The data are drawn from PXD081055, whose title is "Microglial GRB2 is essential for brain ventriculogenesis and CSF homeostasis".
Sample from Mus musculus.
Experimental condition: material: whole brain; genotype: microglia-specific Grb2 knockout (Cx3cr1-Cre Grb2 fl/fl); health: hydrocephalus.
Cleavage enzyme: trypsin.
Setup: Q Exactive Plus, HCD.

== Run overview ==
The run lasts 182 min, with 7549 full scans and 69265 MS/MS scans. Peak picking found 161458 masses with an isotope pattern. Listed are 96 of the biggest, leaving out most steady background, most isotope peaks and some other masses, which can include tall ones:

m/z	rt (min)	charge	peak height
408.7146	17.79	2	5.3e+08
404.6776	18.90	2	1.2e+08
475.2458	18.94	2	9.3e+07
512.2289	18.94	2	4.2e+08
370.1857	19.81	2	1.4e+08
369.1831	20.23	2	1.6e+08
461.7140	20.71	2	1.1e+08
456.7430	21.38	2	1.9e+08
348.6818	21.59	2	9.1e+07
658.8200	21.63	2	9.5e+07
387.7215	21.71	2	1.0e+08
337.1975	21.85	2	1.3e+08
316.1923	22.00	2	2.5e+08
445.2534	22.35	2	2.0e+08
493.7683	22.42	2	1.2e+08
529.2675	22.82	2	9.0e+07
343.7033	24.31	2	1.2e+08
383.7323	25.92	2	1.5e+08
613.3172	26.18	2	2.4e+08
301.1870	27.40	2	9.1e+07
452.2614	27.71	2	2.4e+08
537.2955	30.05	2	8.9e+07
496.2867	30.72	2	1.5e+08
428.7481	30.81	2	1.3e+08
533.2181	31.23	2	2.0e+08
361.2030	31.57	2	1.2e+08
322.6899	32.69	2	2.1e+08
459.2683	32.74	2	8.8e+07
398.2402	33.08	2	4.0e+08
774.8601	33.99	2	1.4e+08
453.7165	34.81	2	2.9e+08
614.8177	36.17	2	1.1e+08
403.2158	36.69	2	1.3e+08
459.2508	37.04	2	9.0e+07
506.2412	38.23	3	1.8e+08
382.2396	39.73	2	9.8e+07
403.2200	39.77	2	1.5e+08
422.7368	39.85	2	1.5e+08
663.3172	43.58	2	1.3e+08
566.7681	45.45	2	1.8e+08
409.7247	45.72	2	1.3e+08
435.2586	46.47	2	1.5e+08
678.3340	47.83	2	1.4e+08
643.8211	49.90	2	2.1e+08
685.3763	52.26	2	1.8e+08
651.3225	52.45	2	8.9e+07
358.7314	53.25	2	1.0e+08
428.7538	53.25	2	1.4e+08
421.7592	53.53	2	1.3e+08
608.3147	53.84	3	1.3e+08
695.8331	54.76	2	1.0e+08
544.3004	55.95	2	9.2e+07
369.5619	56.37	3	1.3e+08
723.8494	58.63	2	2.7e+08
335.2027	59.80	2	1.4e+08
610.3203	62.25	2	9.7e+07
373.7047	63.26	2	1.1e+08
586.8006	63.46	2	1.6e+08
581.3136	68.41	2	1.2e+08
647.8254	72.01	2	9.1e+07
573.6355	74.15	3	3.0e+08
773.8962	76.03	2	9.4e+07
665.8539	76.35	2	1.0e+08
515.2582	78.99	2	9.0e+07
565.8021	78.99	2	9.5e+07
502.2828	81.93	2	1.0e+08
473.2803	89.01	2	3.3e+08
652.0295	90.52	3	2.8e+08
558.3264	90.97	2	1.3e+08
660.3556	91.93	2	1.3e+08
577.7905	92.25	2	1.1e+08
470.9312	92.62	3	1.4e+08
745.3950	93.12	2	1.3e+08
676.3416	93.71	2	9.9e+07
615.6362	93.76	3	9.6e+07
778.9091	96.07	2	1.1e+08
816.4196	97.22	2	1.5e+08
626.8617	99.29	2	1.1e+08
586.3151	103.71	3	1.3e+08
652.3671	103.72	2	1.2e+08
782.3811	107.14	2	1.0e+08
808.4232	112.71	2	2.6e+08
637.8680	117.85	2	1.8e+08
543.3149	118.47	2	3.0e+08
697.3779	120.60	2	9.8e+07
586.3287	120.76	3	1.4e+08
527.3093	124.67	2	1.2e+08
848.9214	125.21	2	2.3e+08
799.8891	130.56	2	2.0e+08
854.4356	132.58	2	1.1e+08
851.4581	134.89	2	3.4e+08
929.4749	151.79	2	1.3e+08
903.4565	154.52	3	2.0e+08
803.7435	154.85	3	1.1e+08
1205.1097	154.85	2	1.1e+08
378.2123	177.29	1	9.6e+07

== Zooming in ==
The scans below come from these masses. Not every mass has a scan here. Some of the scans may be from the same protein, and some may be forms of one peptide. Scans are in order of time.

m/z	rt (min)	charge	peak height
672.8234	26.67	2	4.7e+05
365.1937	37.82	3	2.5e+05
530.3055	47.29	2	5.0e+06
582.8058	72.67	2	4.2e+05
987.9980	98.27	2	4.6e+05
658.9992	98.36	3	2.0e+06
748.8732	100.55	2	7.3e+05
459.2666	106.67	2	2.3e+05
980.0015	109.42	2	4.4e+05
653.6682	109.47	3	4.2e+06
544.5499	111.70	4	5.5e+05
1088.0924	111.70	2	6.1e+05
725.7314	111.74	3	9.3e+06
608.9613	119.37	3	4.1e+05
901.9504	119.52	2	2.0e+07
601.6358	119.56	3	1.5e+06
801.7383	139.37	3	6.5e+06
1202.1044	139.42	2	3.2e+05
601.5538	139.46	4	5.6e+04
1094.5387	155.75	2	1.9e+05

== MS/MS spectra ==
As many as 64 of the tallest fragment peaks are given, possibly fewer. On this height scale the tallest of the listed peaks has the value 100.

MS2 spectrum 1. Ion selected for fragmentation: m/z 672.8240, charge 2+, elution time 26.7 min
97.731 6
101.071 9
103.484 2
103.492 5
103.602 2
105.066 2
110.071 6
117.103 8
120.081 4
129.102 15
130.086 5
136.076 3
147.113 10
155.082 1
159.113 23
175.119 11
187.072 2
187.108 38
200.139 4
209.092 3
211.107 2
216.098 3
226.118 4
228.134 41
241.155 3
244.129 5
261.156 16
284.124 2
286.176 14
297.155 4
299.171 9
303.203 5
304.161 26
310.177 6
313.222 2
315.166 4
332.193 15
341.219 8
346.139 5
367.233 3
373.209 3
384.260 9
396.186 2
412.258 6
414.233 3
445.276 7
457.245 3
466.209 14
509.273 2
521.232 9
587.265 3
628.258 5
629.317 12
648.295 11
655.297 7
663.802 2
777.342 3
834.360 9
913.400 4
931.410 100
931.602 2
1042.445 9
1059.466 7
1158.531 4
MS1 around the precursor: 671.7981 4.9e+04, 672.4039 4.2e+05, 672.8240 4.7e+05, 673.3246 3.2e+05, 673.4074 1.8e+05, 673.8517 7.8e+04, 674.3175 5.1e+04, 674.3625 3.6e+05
Peak identities:
101.07	Imm-Q
155.08	int PG
159.11	a2+
175.12	y1+
187.07	int GE
187.11	b2+
200.14	int VQ-CO
226.12	int QP
228.13	int VQ
284.12	int PGE
286.18	b3+
304.16	y2+
414.23	b4+
466.21	y9++
521.23	y10-H2O++
648.30	y6+
777.34	y7+
834.36	y8+
913.40	y9-H2O+
931.41	y9+
1042.45	y10-NH3+
1059.47	y10+
1158.53	y11+
Candidate sequences: {"SVVQPGEGTADER": "near certain"}

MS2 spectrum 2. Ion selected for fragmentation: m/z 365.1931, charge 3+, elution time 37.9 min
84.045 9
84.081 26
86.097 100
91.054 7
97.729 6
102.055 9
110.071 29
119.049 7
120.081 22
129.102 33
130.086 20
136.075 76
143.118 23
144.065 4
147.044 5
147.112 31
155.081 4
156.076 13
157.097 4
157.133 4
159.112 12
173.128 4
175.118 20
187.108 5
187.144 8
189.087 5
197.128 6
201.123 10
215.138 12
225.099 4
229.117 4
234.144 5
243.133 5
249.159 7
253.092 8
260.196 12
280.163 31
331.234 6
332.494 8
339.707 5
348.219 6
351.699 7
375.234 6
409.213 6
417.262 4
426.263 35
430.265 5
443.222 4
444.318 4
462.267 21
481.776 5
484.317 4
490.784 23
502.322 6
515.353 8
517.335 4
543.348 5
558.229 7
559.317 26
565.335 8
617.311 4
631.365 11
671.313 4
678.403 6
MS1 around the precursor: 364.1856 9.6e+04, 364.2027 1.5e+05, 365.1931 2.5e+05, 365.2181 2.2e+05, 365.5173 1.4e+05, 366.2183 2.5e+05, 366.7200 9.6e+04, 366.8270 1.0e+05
Peak identities:
84.08	Imm-K-NH3
86.10	Imm-L/I
110.07	Imm-H
129.10	y1-H2O+
130.09	y1-NH3+
136.08	Imm-Y
147.11	y1+
249.16	a2+
260.20	y2+
331.23	y3+
351.70	y6++
409.21	y7++
565.34	y5+
Candidate sequences: {"YIDHYAAIK": "near certain"}

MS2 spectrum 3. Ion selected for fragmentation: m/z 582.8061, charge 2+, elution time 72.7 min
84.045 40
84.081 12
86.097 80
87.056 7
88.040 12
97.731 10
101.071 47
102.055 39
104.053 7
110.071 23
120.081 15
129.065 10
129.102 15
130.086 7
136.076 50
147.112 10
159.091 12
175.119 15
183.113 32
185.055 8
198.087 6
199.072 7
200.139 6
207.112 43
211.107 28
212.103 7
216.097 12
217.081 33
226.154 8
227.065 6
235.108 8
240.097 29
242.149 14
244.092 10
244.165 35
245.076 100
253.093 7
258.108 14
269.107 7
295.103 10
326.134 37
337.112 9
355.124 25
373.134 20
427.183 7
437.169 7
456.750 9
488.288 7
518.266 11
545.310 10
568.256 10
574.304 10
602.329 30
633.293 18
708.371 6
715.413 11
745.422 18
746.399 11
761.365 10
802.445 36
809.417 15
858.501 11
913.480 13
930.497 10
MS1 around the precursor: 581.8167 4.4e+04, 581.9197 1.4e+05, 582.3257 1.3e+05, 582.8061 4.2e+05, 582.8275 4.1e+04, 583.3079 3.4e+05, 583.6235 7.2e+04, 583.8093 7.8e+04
Peak identities:
84.05	Imm-Q-NH3
84.08	Imm-K-NH3
86.10	Imm-L/I
101.07	Imm-Q
120.08	Imm-F
129.10	y1-H2O+
130.09	y1-NH3+
136.08	Imm-Y
147.11	y1+
207.11	a2+
212.10	int GGP
226.15	y2-H2O+
235.11	b2+
244.17	y2+
456.75	y9-H2O++
488.29	y4+
545.31	y5+
602.33	y6+
715.41	y7+
802.45	y8+
913.48	y9-NH3+
930.50	y9+
Candidate sequences: {"AYQSLGGPFPK": "near certain"}

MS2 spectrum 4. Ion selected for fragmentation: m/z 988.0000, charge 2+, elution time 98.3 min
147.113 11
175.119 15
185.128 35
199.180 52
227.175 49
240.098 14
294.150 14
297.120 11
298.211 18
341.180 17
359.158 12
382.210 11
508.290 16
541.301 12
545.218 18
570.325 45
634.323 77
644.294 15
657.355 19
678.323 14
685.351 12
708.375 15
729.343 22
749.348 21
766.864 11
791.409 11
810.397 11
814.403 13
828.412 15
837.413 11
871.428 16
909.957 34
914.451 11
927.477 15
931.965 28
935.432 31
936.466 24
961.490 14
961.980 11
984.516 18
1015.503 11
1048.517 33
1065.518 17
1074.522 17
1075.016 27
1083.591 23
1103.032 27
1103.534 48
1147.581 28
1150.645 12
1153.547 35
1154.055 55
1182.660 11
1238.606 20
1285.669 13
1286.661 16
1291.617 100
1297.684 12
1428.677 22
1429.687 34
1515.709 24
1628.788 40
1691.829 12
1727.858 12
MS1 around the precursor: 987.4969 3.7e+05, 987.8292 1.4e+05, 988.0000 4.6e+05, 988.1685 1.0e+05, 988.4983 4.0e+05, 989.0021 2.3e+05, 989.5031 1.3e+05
Peak identities:
147.11	y1+
185.13	b2+
294.15	y2+
341.18	int PDK
359.16	int VGSD
570.33	y5-CH4SO+
634.32	y5+
685.35	y6-CH4SO+
729.34	b8+
749.35	y6+
810.40	b9-H2O+
828.41	b9+
871.43	y7-CH4SO+
927.48	b10+
935.43	y7+
984.52	y8-CH4SO+
1048.52	y8+
1083.59	y9-CH4SO+
1147.58	y9+
1182.66	y10-CH4SO+
1297.68	y11-CH4SO+
Candidate sequences: {"IAVGSDADVVIWDPDKM(+15.99)K": "near certain"}

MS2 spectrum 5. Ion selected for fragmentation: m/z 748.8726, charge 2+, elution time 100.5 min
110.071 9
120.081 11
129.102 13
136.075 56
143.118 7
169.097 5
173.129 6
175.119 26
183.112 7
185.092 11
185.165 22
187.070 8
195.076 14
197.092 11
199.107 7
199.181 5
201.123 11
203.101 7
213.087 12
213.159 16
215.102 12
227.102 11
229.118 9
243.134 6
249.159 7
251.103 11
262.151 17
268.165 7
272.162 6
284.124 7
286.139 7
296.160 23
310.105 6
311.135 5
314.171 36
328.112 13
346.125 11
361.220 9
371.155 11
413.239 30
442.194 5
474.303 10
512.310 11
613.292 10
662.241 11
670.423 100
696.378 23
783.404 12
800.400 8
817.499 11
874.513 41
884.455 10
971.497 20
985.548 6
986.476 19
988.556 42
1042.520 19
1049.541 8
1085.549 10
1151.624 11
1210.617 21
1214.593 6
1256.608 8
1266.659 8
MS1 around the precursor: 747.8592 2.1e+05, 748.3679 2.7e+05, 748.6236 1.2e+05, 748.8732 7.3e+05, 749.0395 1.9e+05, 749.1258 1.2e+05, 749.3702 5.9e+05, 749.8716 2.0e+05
Peak identities:
120.08	Imm-F
136.08	Imm-Y
175.12	y1+
185.17	int VL-CO
203.10	a2+
213.09	b2-H2O+
213.16	int VL
262.15	y2+
328.11	b3-H2O+
346.13	b3+
361.22	y3+
474.30	y4+
662.24	b6-H2O+
670.42	y6+
817.50	y7+
874.51	y8+
988.56	y9+
1151.62	y10+
Candidate sequences: {"ETDYNGFPVLVSR": "near certain"}

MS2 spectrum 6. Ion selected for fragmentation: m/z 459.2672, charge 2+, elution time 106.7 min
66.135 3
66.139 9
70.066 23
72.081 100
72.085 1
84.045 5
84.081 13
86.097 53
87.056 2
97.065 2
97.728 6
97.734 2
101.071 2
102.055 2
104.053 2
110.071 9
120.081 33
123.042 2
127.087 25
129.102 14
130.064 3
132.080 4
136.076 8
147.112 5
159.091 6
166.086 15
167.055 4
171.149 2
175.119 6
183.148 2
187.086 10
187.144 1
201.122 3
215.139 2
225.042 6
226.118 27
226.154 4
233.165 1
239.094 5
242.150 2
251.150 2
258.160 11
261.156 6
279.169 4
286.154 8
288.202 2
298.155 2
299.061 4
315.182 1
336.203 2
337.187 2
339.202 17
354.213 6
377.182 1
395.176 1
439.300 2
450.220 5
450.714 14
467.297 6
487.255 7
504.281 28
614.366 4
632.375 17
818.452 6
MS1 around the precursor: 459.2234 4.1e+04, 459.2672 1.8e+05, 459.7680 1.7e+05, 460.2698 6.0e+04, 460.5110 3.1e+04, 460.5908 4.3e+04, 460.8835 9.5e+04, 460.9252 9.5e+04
Peak identities:
70.07	Imm-P
72.08	Imm-V
84.05	Imm-Q-NH3
84.08	Imm-K-NH3
86.10	Imm-L/I
101.07	Imm-Q
120.08	Imm-F
159.09	Imm-W
166.09	y1+
226.12	int PQ
226.15	int KP
242.15	int QL
258.16	a2+
279.17	y2+
286.15	b2+
315.18	int WK
339.20	int PQL
354.21	int KPQ
467.30	int KPQL
487.26	y4-NH3+
504.28	y4+
632.38	y5+
818.45	y6+
Candidate sequences: {"VWKPQLF": "near certain"}

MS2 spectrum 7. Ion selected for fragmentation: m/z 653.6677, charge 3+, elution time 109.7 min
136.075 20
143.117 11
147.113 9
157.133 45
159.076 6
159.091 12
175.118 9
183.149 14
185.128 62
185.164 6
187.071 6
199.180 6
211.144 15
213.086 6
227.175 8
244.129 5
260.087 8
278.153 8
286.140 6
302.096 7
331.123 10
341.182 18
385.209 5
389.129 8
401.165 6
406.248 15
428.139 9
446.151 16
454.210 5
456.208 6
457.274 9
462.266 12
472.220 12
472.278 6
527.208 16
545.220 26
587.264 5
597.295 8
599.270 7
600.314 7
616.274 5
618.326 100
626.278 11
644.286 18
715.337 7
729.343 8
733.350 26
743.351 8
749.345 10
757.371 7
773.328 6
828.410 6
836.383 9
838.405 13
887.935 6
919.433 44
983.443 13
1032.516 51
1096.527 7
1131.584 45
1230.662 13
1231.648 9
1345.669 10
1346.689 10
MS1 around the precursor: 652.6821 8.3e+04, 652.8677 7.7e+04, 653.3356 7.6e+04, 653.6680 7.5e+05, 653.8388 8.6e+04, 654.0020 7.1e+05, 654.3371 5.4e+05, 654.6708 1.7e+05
Against scan 4, this peptide measures about 16.00 Da lighter. Shared peaks include scan 4's b2+, b8+, b9+ and y1+. Moved by the same mass: that scan's y2+ to 278.15, y5+ to 618.33, y6+ to 733.35, y7+ to 919.43, y8+ to 1032.52.
Peak identities:
147.11	y1+
157.13	a2+
159.08	int DA-CO
159.09	Imm-W
185.13	b2+
187.07	int DA
213.09	int DP
244.13	int DK
260.09	int GSD
278.15	y2+
286.14	int ADV
302.10	int DAD
331.12	int GSDA
341.18	int PDK
385.21	int ADVV
389.13	int SDAD
401.17	int DADV
406.25	y3+
456.21	int DPDK
472.22	int PDKM
600.31	y5-H2O+
618.33	y5+
715.34	y6-H2O+
729.34	b8+
733.35	y6+
757.37	y13-H2O++
828.41	b9+
838.41	y15++
887.94	y16++
919.43	y7+
1032.52	y8+
1131.58	y9+
1230.66	y10+
1345.67	y11+
Candidate sequences: {"IAVGSDADVVIWDPDKMK": "near certain"}

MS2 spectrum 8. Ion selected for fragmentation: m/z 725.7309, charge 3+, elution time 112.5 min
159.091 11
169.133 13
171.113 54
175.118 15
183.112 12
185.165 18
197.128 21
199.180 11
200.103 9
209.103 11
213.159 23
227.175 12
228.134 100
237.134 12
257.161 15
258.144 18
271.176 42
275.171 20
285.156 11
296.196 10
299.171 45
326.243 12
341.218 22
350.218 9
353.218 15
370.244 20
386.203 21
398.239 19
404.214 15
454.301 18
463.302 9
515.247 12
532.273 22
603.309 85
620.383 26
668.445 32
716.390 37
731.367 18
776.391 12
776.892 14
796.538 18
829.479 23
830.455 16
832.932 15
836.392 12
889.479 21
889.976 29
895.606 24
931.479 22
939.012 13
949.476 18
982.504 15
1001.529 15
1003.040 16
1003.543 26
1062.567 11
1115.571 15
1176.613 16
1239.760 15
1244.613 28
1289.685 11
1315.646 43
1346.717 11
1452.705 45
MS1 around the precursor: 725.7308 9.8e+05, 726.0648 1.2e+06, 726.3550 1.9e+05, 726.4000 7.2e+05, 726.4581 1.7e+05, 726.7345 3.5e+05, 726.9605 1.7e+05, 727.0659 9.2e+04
Peak identities:
171.11	b2+
185.17	int VI-CO
199.18	int IL-CO
200.10	int AQ
209.10	int HA
213.16	int VI
227.18	int IL
228.13	b3+
237.13	int VH
257.16	y2-H2O+
258.14	y2-NH3+
271.18	a4+
275.17	y2+
299.17	b4+
326.24	int VIL
341.22	int LGAV
350.22	int LVH
370.24	a5+
386.20	y3-H2O+
398.24	b5+
404.21	y3+
463.30	int ILVH
515.25	y4-NH3+
532.27	y4+
603.31	y5+
716.39	y6+
776.39	y14++
776.89	y14++ 13C
829.48	y7+
832.93	y15++
889.48	y16++
889.98	y16++ 13C
939.01	y17++
1001.53	y9+
1003.04	y19++
1003.54	y19++ 13C
1115.57	y10+
1244.61	y11+
1315.65	y12+
1452.71	y13+
Candidate sequences: {"GLGAVILVHAENGDLIAQEQK": "near certain"}

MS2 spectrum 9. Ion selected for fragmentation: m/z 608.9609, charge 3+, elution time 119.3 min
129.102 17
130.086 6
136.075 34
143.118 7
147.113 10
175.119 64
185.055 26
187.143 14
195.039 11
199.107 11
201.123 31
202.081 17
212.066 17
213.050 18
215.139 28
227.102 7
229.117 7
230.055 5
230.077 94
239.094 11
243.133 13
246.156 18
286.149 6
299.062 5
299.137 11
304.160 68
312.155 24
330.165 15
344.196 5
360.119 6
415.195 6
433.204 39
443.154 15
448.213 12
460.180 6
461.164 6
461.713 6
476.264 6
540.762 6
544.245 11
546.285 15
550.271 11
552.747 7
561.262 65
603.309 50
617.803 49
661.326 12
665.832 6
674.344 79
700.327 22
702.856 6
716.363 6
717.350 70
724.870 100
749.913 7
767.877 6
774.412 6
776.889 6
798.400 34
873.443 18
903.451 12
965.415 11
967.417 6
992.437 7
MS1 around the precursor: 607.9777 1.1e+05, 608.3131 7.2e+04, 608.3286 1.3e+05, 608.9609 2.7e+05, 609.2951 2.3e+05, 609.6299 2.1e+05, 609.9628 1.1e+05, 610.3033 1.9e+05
Peak identities:
175.12	y1+
187.14	int TL-CO
202.08	a2+
212.07	b2-H2O+
213.05	b2-NH3+
215.14	int TL
230.08	b2+
243.13	int IE
286.15	y2-H2O+
304.16	y2+
360.12	b3-NH3+
415.20	y3-H2O+
433.20	y3+
460.18	b4-H2O+
461.16	b4-NH3+
546.29	y4+
552.75	y10-NH3++
561.26	y10++
603.31	y5+
617.80	y11++
665.83	y12-NH3++
674.34	y12++
700.33	y6-NH3+
716.36	y13-NH3++
717.35	y6+
724.87	y13++
798.40	y14++
873.44	y8+
992.44	b9-NH3+
Candidate sequences: {"DNFTLIPEGVNGIEER + a sodium ion in place of a proton (+21.982 Da) (site open)": "very likely"}

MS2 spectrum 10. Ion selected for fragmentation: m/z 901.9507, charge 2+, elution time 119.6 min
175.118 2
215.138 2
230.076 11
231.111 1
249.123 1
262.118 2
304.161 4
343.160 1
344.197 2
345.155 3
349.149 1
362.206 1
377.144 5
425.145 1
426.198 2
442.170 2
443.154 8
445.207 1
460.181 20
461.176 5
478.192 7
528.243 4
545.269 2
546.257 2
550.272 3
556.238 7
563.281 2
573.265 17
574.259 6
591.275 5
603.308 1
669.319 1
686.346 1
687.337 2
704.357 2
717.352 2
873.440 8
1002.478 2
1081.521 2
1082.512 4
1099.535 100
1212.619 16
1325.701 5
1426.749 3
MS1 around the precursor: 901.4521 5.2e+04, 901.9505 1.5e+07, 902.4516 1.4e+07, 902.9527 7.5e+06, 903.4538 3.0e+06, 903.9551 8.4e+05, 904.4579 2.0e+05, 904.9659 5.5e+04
Compared with scan 9, this peptide measures about 21.97 Da lighter. Shared peaks include scan 9's b2+, y1+, y2+, y5+, y6+ and y8+. Shifted by that mass, divided by the ion's charge: scan 9's y10++ to 550.27.
Peak identities:
175.12	y1+
215.14	int TL
230.08	b2+
231.11	int FT-H2O
249.12	int FT
262.12	int NF
304.16	y2+
344.20	int FTL-H2O
349.15	a3+
362.21	int FTL
377.14	b3+
460.18	b4-H2O+
478.19	b4+
550.27	y10++
563.28	a5+
573.27	b5-H2O+
591.28	b5+
603.31	y5+
686.35	b6-H2O+
687.34	b6-NH3+
704.36	b6+
717.35	y6+
873.44	y8+
1002.48	y9+
1081.52	y10-H2O+
1082.51	y10-NH3+
1099.54	y10+
1212.62	y11+
1325.70	y12+
1426.75	y13+
Candidate sequences: {"DNFTLIPEGVNGIEER": "near certain"}

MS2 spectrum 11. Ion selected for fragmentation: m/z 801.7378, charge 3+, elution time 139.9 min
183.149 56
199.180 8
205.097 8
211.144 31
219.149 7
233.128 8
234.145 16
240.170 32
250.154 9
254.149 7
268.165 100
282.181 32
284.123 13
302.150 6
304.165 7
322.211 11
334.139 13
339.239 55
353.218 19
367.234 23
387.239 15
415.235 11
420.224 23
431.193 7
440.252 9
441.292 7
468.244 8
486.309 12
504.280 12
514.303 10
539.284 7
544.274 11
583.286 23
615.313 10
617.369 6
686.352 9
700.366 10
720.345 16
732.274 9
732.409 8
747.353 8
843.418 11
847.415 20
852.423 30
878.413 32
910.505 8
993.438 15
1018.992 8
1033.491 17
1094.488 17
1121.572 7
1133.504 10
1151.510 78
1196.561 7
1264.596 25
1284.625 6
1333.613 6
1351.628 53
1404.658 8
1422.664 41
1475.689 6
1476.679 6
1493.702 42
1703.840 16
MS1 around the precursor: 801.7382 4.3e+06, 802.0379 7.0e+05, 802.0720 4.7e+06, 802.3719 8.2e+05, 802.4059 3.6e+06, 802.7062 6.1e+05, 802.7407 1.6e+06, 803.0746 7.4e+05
Peak identities:
183.15	int PL-CO
205.10	int FG
211.14	int PL
234.15	y2+
240.17	a3+
250.15	b3-H2O+
268.17	b3+
282.18	int PIA
284.12	int GEP
304.17	int VFG
334.14	int FGE
339.24	a4+
353.22	int PIAA
367.23	b4+
420.22	y3+
431.19	y7-NH3++
440.25	int PIAAS
486.31	a5+
514.30	b5+
583.29	y4+
700.37	b7+
720.35	y5+
747.35	y14++
843.42	y16-H2O++
852.42	y16++
878.41	y7+
910.51	b9+
993.44	y8+
1018.99	y19++
1094.49	y9+
1133.50	y10-H2O+
1151.51	y10+
1264.60	y11+
1333.61	y12-H2O+
1351.63	y12+
1404.66	y13-H2O+
1422.66	y13+
1475.69	y14-H2O+
1476.68	y14-NH3+
1493.70	y14+
1703.84	y16+
Candidate sequences: {"GPLVFGEPIAASLGTDGTHYWSK": "near certain"}

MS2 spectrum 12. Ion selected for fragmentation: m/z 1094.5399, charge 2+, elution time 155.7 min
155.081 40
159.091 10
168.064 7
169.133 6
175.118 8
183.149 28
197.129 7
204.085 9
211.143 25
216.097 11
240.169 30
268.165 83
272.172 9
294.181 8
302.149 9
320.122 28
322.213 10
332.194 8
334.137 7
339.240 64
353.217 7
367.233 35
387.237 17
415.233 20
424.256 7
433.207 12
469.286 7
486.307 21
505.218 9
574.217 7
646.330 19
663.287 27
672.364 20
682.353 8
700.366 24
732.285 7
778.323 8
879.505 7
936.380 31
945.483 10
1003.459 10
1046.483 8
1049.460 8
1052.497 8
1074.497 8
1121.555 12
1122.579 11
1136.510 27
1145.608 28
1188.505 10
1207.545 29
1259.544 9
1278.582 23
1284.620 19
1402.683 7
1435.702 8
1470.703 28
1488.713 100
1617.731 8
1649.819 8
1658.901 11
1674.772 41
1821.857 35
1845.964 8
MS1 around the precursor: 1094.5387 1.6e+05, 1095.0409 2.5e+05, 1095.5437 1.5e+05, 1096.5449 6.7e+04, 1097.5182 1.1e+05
Against scan 11, the neutral mass is about 215.13 Da lighter. Shared peaks include scan 11's b3+, b4+ and b7+. Shifted by that mass: that scan's y5+ to 505.22 (y3+ here), y7+ to 663.29 (y5+ here), y8+ to 778.32 (y6+ here), y10+ to 936.38 (y8+ here), y11+ to 1049.46 (y9+ here).
Peak identities:
155.08	b2+
159.09	Imm-W
183.15	int PL-CO
211.14	int PL
240.17	a3+
268.17	b3+
334.14	int FGE
339.24	a4+
353.22	int PIAA
367.23	b4+
433.21	int VFGE
505.22	y3+
663.29	y5+
682.35	b7-H2O+
700.37	b7+
778.32	y6+
936.38	y8+
1049.46	y9+
1136.51	y10+
1207.55	y11+
1278.58	y12+
1470.70	y14-H2O+
1488.71	y14+
1617.73	y15+
1674.77	y16+
1821.86	y17+
Candidate sequences: {"GPLVFGEPIAASLGTDGTHYW": "near certain"}

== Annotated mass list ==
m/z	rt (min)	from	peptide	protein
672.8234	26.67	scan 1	SVVQPGEGTADER	Rims1
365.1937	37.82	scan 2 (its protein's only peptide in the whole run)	YIDHYAAIK	Fbxo3 (rests on one peptide)
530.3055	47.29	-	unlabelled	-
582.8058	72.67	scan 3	AYQSLGGPFPK	Vgf
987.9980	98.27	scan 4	IAVGSDADVVIWDPDKM(+15.99)K	Crmp1
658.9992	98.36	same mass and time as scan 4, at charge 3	IAVGSDADVVIWDPDKM(+15.99)K	Crmp1
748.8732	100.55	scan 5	ETDYNGFPVLVSR	Clcn4
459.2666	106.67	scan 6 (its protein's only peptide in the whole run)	VWKPQLF	Mrpl28 (rests on one peptide)
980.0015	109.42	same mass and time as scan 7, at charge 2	IAVGSDADVVIWDPDKMK	Crmp1
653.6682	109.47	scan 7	IAVGSDADVVIWDPDKMK	Crmp1
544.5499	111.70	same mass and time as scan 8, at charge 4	GLGAVILVHAENGDLIAQEQK	Crmp1
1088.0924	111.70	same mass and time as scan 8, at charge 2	GLGAVILVHAENGDLIAQEQK	Crmp1
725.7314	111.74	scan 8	GLGAVILVHAENGDLIAQEQK	Crmp1
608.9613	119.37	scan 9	DNFTLIPEGVNGIEER + a sodium ion in place of a proton (+21.982 Da) (site open)	Crmp1 (or a close relative)
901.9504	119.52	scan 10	DNFTLIPEGVNGIEER	Crmp1 (or a close relative)
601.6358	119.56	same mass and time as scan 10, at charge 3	DNFTLIPEGVNGIEER	Crmp1 (or a close relative)
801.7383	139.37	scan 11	GPLVFGEPIAASLGTDGTHYWSK	Crmp1
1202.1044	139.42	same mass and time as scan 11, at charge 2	GPLVFGEPIAASLGTDGTHYWSK	Crmp1
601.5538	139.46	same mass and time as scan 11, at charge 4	GPLVFGEPIAASLGTDGTHYWSK	Crmp1
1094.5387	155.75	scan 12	GPLVFGEPIAASLGTDGTHYW	Crmp1

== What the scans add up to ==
- Scans 4, 7, 8, 9, 10, 11 and 12: 5 peptides of Dihydropyrimidinase-related protein 1 (Crmp1, P97427). These scans cover residues 190-210, 271-293, 346-361 and 401-418 of its 572 residues. 1 of the peptides could also come from a close relative.